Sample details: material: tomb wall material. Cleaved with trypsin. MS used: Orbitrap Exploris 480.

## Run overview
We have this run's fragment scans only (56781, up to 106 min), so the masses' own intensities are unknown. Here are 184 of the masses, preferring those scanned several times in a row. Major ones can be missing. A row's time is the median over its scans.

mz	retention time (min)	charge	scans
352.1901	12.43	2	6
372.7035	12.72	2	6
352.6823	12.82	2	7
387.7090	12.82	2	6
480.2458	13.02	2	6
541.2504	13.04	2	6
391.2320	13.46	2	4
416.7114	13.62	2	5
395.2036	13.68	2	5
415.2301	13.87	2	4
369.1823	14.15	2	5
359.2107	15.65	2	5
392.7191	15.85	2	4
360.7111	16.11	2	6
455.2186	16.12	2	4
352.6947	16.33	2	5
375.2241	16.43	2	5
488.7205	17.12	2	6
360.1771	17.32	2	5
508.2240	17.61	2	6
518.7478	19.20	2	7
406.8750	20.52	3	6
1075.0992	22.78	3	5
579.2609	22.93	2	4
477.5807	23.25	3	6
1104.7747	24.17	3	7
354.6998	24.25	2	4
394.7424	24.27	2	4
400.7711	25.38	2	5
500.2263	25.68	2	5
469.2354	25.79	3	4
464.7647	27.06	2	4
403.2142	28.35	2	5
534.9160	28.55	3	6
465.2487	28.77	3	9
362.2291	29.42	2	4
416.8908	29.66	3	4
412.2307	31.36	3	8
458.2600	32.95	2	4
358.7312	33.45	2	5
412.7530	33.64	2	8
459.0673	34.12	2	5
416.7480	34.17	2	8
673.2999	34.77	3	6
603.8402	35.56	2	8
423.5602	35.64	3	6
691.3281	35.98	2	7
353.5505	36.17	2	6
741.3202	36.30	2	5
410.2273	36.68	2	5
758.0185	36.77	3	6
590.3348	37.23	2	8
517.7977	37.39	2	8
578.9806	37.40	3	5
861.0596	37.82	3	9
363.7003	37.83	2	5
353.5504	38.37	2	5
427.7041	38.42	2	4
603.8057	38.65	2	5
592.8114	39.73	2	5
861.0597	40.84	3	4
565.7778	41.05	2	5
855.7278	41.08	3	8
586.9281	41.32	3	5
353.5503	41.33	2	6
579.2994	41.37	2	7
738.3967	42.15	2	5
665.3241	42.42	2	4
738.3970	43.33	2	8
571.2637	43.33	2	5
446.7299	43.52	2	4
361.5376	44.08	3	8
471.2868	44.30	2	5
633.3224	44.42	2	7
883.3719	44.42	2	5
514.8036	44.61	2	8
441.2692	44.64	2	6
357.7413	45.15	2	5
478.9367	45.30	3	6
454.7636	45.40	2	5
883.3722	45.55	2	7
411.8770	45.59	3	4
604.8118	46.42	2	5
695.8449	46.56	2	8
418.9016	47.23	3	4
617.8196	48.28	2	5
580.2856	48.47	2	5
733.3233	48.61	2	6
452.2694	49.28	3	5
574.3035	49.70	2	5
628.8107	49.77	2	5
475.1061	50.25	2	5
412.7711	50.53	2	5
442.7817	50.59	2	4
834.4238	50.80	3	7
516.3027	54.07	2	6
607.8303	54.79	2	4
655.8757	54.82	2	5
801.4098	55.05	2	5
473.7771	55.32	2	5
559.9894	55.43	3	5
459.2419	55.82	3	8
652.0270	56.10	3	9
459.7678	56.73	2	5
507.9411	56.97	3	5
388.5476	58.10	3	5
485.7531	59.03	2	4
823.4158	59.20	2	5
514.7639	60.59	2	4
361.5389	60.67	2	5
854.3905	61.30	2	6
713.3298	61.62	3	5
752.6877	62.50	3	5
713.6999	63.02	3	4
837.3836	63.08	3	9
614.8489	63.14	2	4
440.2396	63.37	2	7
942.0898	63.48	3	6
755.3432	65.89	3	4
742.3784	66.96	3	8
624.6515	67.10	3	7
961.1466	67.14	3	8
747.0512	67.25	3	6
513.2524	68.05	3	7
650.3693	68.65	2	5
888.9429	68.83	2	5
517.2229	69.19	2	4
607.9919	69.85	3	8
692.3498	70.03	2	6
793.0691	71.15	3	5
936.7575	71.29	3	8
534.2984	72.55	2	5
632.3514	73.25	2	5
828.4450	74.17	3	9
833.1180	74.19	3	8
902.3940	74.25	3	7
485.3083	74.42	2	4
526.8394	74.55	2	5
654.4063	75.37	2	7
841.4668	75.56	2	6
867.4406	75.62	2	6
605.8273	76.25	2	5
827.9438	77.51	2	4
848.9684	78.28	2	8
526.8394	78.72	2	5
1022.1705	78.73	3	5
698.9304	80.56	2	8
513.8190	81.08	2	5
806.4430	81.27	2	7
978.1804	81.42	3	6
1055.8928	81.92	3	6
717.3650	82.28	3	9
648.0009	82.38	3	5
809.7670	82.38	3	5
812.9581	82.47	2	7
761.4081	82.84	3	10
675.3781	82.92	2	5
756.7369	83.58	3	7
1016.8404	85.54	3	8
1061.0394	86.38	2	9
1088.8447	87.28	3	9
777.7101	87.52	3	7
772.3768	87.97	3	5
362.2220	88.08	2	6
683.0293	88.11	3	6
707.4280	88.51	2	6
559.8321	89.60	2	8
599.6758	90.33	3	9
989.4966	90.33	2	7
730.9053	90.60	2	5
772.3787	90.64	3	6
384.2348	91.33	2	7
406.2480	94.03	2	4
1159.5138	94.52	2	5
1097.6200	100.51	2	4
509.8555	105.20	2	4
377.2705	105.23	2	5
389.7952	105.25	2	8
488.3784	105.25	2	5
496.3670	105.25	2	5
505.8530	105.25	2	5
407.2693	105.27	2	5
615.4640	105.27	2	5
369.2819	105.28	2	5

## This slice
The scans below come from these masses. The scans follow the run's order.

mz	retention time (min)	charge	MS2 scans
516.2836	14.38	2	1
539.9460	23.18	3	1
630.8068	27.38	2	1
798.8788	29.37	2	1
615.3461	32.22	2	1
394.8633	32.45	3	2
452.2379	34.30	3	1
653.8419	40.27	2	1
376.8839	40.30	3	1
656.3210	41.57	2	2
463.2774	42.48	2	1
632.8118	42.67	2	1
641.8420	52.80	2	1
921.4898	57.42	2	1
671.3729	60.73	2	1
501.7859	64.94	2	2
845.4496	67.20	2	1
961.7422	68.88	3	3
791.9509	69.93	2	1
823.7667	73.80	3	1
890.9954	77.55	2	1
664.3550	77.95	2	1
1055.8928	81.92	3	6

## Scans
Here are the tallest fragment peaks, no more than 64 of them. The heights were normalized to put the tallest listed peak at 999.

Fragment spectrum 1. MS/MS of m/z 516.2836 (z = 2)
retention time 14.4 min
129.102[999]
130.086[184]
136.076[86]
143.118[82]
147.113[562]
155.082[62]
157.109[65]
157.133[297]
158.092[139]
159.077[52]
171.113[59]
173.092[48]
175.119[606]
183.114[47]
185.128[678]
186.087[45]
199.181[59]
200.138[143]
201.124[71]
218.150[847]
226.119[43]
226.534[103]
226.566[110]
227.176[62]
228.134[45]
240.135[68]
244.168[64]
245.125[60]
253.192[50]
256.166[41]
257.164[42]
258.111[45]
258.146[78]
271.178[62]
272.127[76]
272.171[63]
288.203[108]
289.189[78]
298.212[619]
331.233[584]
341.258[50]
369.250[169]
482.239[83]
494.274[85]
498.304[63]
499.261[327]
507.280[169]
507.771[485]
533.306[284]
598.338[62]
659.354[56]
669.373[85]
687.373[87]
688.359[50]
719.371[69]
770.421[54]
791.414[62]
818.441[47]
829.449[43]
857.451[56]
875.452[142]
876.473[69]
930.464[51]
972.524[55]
Candidate: RGVADVATSR (99%)
Peak assignments: 175.119 is y1, 507.771 is precursor-NH3²⁺, 499.261 is b5, 533.306 is y5, 507.280 is precursor-H2O²⁺, 875.452 is y9, 158.092 is y1-NH3, 669.373 is b7, 482.239 is b5-NH3, 258.146 is y5-H2O²⁺, 719.371 is y7, 157.109 is y1-H2O, 598.338 is b6, 245.125 is y2-NH3, 857.451 is b9, 770.421 is b8, 818.441 is y8, 228.134 is internal-GVA

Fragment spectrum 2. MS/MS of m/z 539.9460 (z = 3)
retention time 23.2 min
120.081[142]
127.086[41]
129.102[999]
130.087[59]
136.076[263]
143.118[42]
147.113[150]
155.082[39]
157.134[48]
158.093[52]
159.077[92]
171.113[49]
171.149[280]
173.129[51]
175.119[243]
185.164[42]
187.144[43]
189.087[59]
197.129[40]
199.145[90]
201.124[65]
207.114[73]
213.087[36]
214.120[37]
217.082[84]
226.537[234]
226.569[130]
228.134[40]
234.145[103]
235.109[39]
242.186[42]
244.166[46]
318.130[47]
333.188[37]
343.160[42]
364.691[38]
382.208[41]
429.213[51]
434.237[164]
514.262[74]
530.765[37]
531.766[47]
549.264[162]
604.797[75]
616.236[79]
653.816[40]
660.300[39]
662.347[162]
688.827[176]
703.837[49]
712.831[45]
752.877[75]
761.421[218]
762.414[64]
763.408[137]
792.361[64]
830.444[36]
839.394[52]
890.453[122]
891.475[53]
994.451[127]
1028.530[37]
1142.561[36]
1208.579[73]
Candidate: LKAYDHEVIDTSAR (99%)
Peak assignments: 136.076 is immonium Y, 175.119 is y1, 761.421 is y7, 688.827 is y12²⁺, 434.237 is y4, 549.264 is y5, 662.347 is y6, 890.453 is y8, 752.877 is y13²⁺, 514.262 is y9²⁺, 158.093 is y1-NH3, 429.213 is b7²⁺, 242.186 is b2, 364.691 is b6²⁺, 333.188 is y3

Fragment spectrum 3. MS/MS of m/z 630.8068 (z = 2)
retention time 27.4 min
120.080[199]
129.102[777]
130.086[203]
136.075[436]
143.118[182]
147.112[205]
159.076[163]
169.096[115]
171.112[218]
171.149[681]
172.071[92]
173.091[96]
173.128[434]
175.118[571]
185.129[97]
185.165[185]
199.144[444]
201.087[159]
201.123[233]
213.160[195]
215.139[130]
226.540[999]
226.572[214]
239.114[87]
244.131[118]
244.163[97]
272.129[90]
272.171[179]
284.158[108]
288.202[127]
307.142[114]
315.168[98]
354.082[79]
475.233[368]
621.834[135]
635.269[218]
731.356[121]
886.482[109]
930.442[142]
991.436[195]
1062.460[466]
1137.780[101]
Candidate: VVADLQC(+57.02)PAC(+57.02)K (95%)
Peak assignments: 129.102 is y1-H2O, 171.149 is a2, 1062.460 is y9, 199.144 is b2, 475.233 is y4, 635.269 is y5, 147.112 is y1, 130.086 is y1-NH3, 991.436 is y8, 307.142 is y2

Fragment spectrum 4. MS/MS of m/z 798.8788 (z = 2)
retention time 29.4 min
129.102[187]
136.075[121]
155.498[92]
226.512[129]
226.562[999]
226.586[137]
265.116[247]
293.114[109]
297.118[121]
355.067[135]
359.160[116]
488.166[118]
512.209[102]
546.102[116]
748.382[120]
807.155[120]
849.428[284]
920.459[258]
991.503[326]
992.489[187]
Candidate: none found

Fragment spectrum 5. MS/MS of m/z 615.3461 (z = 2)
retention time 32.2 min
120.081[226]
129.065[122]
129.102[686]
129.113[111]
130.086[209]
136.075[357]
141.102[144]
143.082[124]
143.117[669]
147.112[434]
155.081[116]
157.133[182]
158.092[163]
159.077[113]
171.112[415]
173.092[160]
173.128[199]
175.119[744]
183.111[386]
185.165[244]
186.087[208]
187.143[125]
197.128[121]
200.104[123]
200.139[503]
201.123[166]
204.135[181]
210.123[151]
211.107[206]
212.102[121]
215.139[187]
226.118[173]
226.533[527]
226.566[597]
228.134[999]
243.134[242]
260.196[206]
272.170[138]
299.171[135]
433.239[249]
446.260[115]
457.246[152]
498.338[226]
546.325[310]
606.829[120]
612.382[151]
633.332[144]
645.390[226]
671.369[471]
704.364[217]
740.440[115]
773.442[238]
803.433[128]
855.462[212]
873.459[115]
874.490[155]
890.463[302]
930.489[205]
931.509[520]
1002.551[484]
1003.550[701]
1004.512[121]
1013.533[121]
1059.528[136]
Candidate: VTPGTQVINATK with an M+1 precursor (90%)
Peak assignments: 129.102 is y1-H2O, 931.509 is y9, 147.112 is y1, 183.111 is b2-H2O, 546.325 is y5, 433.239 is y4, 773.442 is y7, 645.390 is y6, 130.086 is y1-NH3, 173.128 is a2, 201.123 is b2, 874.490 is y8

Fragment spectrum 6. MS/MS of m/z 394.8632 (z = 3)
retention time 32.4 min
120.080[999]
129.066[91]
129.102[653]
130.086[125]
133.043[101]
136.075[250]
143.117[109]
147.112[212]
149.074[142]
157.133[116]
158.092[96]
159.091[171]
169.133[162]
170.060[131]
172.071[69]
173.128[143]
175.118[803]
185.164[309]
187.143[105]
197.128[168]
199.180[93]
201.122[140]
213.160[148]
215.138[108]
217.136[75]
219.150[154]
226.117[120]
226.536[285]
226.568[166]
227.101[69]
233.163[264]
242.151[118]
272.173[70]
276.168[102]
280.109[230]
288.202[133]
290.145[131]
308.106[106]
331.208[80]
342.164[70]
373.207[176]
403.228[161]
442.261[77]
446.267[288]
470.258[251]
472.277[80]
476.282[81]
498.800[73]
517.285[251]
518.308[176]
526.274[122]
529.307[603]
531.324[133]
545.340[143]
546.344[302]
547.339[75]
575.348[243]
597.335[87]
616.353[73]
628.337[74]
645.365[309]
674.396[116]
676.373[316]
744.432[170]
Candidate: MC(+57.02)FVNKLDR (99%)
Peak assignments: 120.080 is immonium F, 175.118 is y1, 645.365 is y5, 744.432 is y6, 403.228 is y3, 531.324 is y4, 290.145 is y2, 526.274 is y8²⁺, 133.043 is immonium C(cam), 158.092 is y1-NH3, 628.337 is y5-NH3

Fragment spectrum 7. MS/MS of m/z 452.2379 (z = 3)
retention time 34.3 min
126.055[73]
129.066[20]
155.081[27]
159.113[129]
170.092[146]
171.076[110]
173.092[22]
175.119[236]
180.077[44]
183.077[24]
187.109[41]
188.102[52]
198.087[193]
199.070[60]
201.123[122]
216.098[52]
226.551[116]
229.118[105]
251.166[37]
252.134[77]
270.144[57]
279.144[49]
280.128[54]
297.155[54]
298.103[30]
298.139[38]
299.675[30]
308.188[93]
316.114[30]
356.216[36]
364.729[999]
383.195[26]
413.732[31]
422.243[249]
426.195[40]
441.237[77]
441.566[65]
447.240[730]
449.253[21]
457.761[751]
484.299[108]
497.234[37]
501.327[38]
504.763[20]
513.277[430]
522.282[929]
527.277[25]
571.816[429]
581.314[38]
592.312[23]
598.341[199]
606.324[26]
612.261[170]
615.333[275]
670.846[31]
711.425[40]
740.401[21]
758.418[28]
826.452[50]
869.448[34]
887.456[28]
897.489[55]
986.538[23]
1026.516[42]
Candidate: (-17.03)-QTVEADINGLRR (90%)
Peak assignments: 364.729 is y6²⁺, 522.282 is y9²⁺, 457.761 is y8²⁺, 513.277 is y9-H2O²⁺, 571.816 is y10²⁺, 422.243 is y7²⁺, 175.119 is y1, 598.341 is y5-NH3, 201.123 is internal-TV, 484.299 is y4-NH3, 229.118 is internal-VE, 308.188 is y5²⁺, 897.489 is y8-NH3, 826.452 is y7-NH3, 711.425 is y6-NH3, 501.327 is y4, 251.166 is y4²⁺, 356.216 is y6-NH3²⁺, 413.732 is y7-NH3²⁺, 316.114 is internal-EAD, 299.675 is y5-NH3²⁺, 298.103 is internal-EAD-H2O, 449.253 is y8-NH3²⁺

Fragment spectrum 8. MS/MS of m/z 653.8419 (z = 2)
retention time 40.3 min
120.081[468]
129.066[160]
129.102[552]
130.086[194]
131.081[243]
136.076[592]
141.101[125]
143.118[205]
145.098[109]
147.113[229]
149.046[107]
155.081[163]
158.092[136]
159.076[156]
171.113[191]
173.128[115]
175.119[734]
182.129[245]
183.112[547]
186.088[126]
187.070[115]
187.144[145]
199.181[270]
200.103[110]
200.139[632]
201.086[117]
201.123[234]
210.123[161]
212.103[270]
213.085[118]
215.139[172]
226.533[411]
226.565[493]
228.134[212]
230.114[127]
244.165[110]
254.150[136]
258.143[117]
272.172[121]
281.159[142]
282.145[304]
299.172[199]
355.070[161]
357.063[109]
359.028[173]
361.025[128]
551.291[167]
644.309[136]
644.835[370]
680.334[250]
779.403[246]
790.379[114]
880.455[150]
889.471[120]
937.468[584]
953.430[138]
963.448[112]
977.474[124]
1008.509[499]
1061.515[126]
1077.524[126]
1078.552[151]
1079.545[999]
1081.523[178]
Candidate: QVAAGTVEQFTR (99%)
Peak assignments: 1079.545 is y10, 175.119 is y1, 200.139 is a2, 937.468 is y8, 183.112 is internal-TV-H2O, 1008.509 is y9, 120.081 is immonium F, 644.835 is precursor-H2O²⁺, 282.145 is b3-NH3, 212.103 is internal-AGT-H2O, 680.334 is y5, 779.403 is y6, 131.081 is internal-GT-CO, 201.123 is internal-TV, 228.134 is b2, 143.118 is internal-VA-CO, 299.172 is b3, 171.113 is internal-VA, 551.291 is y4, 210.123 is b2-H2O, 129.066 is internal-AG, 159.076 is internal-GT, 880.455 is y7, 281.159 is b3-H2O, 158.092 is y1-NH3, 230.114 is internal-AGT, 258.143 is internal-GTV, 173.128 is internal-TV-CO, 200.103 is internal-AAG

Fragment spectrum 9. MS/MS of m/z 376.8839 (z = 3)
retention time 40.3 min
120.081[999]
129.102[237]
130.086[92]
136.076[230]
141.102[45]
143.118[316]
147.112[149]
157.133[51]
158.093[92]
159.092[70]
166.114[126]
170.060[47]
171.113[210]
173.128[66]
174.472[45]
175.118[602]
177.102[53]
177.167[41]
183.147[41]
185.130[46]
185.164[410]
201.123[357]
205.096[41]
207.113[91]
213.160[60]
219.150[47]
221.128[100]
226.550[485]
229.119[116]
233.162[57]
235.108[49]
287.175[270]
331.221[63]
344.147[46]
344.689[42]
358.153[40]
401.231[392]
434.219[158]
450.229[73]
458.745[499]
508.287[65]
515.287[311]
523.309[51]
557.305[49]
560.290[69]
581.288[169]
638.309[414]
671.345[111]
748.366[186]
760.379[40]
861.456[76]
Candidate: no reliable match

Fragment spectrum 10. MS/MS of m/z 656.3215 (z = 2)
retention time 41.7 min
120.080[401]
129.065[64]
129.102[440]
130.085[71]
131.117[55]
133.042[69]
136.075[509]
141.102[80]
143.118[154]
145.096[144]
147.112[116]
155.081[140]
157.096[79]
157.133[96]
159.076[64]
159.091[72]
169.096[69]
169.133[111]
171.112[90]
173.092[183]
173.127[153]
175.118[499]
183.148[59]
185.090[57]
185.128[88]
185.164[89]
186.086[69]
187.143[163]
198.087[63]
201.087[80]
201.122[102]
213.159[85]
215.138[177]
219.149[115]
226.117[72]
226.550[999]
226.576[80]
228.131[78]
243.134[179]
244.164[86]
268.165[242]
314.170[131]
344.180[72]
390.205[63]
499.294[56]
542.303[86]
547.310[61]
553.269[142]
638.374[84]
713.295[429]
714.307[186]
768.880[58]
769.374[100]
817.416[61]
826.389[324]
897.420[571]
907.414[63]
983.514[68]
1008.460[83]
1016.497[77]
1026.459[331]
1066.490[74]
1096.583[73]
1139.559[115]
Candidate: ATLEAIC(+57.02)YQSR (99%)
Peak assignments: 897.420 is y7, 136.075 is immonium Y, 175.118 is y1, 713.295 is y5, 1026.459 is y8, 826.389 is y6, 268.165 is b3-H2O, 173.092 is b2, 145.096 is a2, 553.269 is y4, 155.081 is b2-H2O, 314.170 is internal-LEA, 1139.559 is y9, 1008.460 is y8-H2O, 344.180 is internal-TLE, 133.042 is immonium C(cam), 390.205 is y3

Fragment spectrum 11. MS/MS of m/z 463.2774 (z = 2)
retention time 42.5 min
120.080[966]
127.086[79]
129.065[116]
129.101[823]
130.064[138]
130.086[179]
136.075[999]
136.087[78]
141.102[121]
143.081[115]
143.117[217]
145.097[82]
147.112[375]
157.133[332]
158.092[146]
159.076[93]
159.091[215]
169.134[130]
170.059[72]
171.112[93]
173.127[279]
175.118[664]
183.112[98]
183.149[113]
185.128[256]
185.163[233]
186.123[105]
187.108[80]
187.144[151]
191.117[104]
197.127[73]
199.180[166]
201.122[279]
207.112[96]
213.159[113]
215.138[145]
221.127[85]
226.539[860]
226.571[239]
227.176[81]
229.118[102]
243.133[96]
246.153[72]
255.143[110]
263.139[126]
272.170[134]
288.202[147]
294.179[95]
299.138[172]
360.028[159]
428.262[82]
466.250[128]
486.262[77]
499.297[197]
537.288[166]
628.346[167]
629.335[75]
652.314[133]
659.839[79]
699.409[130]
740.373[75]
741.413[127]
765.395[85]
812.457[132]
Candidate: LALEAGVPR (95%)
Peak assignments: 175.118 is y1, 157.133 is a2, 185.128 is b2, 499.297 is y5, 628.346 is y6, 158.092 is y1-NH3, 272.170 is y2, 812.457 is y8, 255.143 is y2-NH3, 428.262 is y4
Probable co-eluting peptide: YYVTVIDAPGHR, 3+, precursor 464.24. Ions: 466.250 is y4, 537.288 is y5, 652.314 is y6, 765.395 is y7

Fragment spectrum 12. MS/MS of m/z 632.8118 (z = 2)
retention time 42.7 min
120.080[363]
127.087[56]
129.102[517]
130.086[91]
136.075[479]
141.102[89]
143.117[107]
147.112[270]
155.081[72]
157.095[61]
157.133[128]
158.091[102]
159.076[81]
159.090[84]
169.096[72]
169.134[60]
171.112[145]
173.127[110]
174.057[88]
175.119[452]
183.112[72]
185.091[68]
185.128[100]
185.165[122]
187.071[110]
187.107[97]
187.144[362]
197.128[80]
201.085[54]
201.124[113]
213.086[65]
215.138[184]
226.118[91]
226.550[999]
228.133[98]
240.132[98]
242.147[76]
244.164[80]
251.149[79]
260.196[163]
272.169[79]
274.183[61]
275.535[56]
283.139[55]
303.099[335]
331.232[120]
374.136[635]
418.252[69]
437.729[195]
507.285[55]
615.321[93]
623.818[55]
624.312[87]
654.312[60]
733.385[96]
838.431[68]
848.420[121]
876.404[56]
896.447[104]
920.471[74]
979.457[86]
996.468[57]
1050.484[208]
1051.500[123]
Candidate: unassigned

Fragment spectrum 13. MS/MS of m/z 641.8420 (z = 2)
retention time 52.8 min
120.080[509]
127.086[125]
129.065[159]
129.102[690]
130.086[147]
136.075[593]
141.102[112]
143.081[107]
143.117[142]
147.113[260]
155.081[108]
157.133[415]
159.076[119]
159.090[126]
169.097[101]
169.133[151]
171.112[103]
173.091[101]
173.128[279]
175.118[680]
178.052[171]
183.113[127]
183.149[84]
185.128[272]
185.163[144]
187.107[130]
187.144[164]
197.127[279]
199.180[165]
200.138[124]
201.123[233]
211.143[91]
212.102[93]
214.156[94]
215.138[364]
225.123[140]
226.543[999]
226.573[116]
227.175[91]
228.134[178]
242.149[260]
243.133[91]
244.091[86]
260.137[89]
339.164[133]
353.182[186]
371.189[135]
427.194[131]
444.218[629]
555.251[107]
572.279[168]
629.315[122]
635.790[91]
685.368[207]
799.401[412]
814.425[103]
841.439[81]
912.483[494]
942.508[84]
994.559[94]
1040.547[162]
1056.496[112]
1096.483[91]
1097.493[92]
Candidate: ELQLNLQPGDR (99%)
Peak assignments: 175.118 is y1, 444.218 is y4, 912.483 is y8, 799.401 is y7, 215.138 is a2, 685.368 is y6, 353.182 is b3-H2O, 572.279 is y5, 1040.547 is y9, 225.123 is b2-H2O, 371.189 is b3, 427.194 is y4-NH3, 555.251 is y5-NH3, 243.133 is b2

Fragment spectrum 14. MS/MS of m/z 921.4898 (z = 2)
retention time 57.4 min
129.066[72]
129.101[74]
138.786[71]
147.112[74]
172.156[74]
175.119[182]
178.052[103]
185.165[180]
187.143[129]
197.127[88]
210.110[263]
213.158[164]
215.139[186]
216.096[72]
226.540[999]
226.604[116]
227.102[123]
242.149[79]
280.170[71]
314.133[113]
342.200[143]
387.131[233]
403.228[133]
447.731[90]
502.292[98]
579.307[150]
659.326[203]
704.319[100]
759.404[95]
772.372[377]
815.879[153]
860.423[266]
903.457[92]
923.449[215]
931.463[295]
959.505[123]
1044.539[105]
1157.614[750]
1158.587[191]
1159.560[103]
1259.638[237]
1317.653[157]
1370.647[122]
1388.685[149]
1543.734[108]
Candidate: IVELQTNLAGVSAQNER (99%)
Peak assignments: 931.463 is y9, 860.423 is y8, 1259.638 is y12, 1158.587 is y11, 175.119 is y1, 185.165 is a2, 213.158 is b2, 342.200 is b3, 1370.647 is y13-NH3, 1044.539 is y10, 704.319 is y6, 242.149 is internal-LAG

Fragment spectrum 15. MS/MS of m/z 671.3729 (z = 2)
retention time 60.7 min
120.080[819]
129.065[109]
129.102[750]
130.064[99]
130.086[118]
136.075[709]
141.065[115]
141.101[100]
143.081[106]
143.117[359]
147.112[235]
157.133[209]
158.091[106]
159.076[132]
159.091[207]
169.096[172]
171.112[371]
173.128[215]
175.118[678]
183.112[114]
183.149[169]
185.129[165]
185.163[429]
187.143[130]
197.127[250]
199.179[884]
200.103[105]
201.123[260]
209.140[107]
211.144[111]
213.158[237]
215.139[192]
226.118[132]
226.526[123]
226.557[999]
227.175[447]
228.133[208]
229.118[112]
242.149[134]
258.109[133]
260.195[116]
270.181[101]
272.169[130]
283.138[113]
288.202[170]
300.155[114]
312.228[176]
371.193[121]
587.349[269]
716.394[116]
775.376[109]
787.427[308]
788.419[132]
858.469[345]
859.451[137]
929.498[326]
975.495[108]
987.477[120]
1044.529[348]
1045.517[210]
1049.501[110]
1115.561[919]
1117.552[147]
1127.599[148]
Candidate: IIADAAAEGLIQ(+0.98)R (95%)
Peak assignments: 1115.561 is y11, 199.179 is a2, 175.118 is y1, 227.175 is b2, 1044.529 is y10, 858.469 is y8, 929.498 is y9, 787.427 is y7, 587.349 is y5, 258.109 is internal-ADA, 371.193 is internal-IADA, 716.394 is y6, 300.155 is internal-IAD, 158.091 is y1-NH3

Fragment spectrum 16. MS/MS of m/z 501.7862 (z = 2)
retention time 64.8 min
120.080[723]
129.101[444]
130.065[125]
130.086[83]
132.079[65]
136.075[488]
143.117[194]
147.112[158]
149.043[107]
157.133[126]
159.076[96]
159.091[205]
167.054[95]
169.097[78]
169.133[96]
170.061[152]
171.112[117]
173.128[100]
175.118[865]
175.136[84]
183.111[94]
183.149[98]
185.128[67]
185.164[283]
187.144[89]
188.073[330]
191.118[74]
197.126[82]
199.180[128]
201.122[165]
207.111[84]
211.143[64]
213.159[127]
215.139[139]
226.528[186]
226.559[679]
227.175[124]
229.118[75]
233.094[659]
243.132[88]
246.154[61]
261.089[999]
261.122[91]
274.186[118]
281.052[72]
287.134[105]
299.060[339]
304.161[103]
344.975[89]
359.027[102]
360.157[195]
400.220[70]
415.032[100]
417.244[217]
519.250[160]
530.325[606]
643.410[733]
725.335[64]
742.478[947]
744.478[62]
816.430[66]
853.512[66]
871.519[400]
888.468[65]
Candidate: MEVILLER (99%)
Peak assignments: 261.089 is b2, 742.478 is y6, 175.118 is y1, 643.410 is y5, 233.094 is a2, 530.325 is y4, 871.519 is y7, 185.164 is internal-VI-CO, 417.244 is y3, 360.157 is b3, 201.122 is internal-EV-CO, 215.139 is internal-LE-CO, 199.180 is internal-IL-CO, 213.159 is internal-VI, 227.175 is internal-IL, 287.134 is y2-NH3, 304.161 is y2, 243.132 is internal-LE, 229.118 is internal-EV, 400.220 is y3-NH3, 853.512 is y7-H2O

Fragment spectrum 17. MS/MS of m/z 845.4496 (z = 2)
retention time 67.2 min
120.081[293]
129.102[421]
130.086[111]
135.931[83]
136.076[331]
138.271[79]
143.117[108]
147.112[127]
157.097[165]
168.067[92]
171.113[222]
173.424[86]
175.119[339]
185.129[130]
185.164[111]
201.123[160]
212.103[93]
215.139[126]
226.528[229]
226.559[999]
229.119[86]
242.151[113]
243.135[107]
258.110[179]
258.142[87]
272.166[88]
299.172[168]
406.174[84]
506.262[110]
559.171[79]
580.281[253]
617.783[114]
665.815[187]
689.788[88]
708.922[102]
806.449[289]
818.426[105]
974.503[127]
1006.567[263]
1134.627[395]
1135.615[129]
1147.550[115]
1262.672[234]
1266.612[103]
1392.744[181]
Candidate: VAQEQGATVLISNFGR (99%)
Peak assignments: 1134.627 is y11, 175.119 is y1, 120.081 is immonium F, 806.449 is y7, 1006.567 is y9, 580.281 is y5, 1262.672 is y12, 171.113 is b2, 299.172 is b3, 143.117 is a2, 406.174 is internal-SNFG

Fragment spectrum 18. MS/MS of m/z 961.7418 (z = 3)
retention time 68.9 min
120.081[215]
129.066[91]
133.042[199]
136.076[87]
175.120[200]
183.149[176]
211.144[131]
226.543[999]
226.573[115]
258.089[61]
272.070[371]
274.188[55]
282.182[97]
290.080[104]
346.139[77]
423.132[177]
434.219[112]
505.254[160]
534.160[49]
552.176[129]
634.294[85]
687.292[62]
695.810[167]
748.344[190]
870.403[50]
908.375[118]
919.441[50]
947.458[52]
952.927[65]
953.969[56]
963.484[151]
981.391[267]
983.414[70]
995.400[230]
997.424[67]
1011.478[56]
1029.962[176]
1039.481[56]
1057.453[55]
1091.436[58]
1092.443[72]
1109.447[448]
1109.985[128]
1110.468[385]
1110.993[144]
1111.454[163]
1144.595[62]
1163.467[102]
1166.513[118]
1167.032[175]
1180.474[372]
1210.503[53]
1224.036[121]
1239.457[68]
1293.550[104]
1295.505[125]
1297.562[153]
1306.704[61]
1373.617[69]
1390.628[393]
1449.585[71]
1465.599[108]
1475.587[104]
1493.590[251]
Candidate: (+42.01)-SC(+57.02)FDLC(+57.02)RPC(+57.02)GPTPLANSC(+57.02)NEAC(+57.02)VR (99%)
Peak assignments: 1109.447 is y9, 1390.628 is y12, 1180.474 is y10, 272.070 is b2-H2O, 981.391 is b7, 1493.590 is b12, 995.400 is y8, 120.081 is immonium F, 175.120 is y1, 133.042 is immonium C(cam), 748.344 is y6, 423.132 is internal-C(+57.02)FD, 1029.962 is y18²⁺, 183.149 is internal-PL-CO, 695.810 is y12²⁺, 505.254 is y4, 1297.562 is y22²⁺, 211.144 is internal-PL, 552.176 is b4, 1109.985 is y19²⁺, 1295.505 is b10, 1224.036 is y21²⁺, 1166.513 is y20²⁺, 908.375 is y7, 434.219 is y3, 1465.599 is a12, 1475.587 is b12-H2O, 1293.550 is y11, 290.080 is b2, 1163.467 is y10-NH3, 282.182 is internal-PLA, 634.294 is y5, 1092.443 is y9-H2O isotope, 1373.617 is y12-NH3, 687.292 is y12-NH3²⁺, 258.089 is internal-PC(+57.02), 1091.436 is y9-H2O, 274.188 is y2, 534.160 is b4-H2O

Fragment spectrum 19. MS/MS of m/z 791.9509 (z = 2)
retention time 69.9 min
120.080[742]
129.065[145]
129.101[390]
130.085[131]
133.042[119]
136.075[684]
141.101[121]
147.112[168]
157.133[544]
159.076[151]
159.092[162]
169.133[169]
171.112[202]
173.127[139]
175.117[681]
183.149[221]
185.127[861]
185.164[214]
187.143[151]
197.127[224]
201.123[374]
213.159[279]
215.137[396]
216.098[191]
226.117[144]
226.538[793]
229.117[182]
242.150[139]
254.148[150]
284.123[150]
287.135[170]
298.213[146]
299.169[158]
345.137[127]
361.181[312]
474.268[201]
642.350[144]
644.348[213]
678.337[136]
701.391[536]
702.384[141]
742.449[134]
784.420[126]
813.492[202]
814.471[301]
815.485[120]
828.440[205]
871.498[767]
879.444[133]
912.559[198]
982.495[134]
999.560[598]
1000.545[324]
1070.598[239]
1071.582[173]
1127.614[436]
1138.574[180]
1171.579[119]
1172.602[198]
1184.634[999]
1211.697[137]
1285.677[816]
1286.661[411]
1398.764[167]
Candidate: AIITGGAQGLGAVIGER (99%)
Peak assignments: 1184.634 is y13, 185.127 is b2, 1285.677 is y14, 871.498 is y9, 175.117 is y1, 999.560 is y10, 157.133 is a2, 701.391 is y7, 1127.614 is y12, 215.137 is internal-IT, 361.181 is y3, 814.471 is y8, 213.159 is internal-VI, 1070.598 is y11, 197.127 is internal-IT-H2O, 185.164 is internal-VI-CO, 171.112 is internal-GL, 474.268 is y4, 216.098 is internal-TGG, 287.135 is y2-NH3, 1398.764 is y15, 299.169 is internal-QGL, 159.076 is internal-TG, 187.143 is internal-IT-CO, 298.213 is b3, 129.065 is internal-GA, 242.150 is internal-LGA

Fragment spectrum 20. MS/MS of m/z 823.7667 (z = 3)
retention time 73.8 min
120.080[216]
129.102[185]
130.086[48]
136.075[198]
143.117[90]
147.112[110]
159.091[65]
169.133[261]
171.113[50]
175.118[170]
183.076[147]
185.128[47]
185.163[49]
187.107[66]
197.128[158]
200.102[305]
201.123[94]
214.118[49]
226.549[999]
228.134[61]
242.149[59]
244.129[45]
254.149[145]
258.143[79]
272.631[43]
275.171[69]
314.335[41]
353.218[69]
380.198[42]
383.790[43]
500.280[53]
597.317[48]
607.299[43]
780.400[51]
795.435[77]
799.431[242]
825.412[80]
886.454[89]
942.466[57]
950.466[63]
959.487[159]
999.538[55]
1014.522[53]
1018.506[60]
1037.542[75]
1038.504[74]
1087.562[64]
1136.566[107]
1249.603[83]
Candidate: AQPVGVFVETFGTHTVPEANIQK (90%)
Peak assignments: 200.102 is b2, 799.431 is y7, 120.080 is immonium F, 129.102 is y1-H2O, 959.487 is y17²⁺, 183.076 is b2-NH3, 254.149 is internal-PVG, 147.112 is y1, 258.143 is y2-NH3, 1037.542 is y19²⁺, 275.171 is y2, 353.218 is internal-PVGV, 950.466 is y17-H2O²⁺, 999.538 is y9, 500.280 is y9²⁺, 130.086 is y1-NH3

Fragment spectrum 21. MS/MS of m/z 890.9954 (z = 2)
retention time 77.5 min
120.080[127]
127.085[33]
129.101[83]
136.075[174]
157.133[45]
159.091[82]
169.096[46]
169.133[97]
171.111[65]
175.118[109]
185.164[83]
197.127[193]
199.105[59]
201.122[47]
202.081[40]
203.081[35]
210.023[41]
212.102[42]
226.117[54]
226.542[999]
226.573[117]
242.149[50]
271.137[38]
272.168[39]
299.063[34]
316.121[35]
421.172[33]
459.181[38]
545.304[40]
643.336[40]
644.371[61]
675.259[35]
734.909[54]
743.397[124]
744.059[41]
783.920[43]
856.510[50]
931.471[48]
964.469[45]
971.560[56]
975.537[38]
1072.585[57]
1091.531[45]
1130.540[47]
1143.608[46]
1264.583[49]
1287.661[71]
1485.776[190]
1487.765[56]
Candidate: VPVPTGSATDLVVELQR (99%)
Peak assignments: 197.127 is b2, 1485.776 is y14, 743.397 is y14²⁺, 175.118 is y1, 169.133 is a2, 1287.661 is y12, 644.371 is y5, 1072.585 is y9, 971.560 is y8, 856.510 is y7, 1143.608 is y10, 783.920 is y15-H2O²⁺, 545.304 is y4

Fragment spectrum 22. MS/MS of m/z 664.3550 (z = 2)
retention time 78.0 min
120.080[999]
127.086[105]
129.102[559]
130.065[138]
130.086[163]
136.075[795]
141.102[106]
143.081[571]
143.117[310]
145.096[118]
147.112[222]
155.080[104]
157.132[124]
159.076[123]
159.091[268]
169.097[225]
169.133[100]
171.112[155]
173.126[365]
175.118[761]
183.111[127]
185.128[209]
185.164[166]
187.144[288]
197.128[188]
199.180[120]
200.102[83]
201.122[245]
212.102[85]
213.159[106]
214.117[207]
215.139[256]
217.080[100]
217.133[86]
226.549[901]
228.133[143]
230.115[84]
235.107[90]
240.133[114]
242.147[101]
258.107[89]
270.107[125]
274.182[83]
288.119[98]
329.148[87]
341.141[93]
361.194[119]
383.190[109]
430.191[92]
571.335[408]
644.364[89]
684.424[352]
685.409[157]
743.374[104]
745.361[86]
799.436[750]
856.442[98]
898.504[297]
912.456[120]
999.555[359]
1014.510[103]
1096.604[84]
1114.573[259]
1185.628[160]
Candidate: AAADTVDLPLWR (99%)
Peak assignments: 175.118 is y1, 799.436 is y6, 143.081 is b2, 571.335 is y4, 999.555 is y8, 684.424 is y5, 898.504 is y7, 159.091 is immonium W, 1114.573 is y9, 214.117 is b3, 1185.628 is y10, 270.107 is internal-ADT-H2O, 361.194 is y2, 288.119 is internal-ADT, 430.191 is b5, 258.107 is internal-AAD, 329.148 is b4

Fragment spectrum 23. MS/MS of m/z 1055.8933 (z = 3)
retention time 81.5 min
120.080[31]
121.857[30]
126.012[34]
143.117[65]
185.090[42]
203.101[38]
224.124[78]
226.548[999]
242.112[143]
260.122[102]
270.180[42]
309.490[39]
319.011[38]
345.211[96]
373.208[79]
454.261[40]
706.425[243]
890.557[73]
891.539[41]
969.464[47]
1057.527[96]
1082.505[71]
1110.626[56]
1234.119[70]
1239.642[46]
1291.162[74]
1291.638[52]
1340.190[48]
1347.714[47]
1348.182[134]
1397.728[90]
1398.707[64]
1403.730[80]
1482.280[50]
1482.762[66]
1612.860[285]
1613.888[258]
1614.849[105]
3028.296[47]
Candidate: none found

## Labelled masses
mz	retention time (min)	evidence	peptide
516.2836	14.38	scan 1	RGVADVATSR
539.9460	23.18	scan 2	LKAYDHEVIDTSAR
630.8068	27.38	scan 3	VVADLQC(+57.02)PAC(+57.02)K
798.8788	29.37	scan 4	unassigned
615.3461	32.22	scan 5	VTPGTQVINATK with an M+1 precursor
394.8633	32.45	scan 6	MC(+57.02)FVNKLDR
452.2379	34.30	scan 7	(-17.03)-QTVEADINGLRR
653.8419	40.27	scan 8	QVAAGTVEQFTR
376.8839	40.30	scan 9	unassigned
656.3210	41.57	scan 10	ATLEAIC(+57.02)YQSR
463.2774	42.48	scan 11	LALEAGVPR
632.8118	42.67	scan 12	unassigned
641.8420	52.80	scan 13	ELQLNLQPGDR
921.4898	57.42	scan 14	IVELQTNLAGVSAQNER
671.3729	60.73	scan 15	IIADAAAEGLIQ(+0.98)R
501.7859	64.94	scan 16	MEVILLER
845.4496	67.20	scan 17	VAQEQGATVLISNFGR
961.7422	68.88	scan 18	(+42.01)-SC(+57.02)FDLC(+57.02)RPC(+57.02)GPTPLANSC(+57.02)NEAC(+57.02)VR
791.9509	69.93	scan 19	AIITGGAQGLGAVIGER
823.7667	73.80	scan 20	AQPVGVFVETFGTHTVPEANIQK
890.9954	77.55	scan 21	VPVPTGSATDLVVELQR
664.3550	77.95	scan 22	AAADTVDLPLWR
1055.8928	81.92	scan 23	unassigned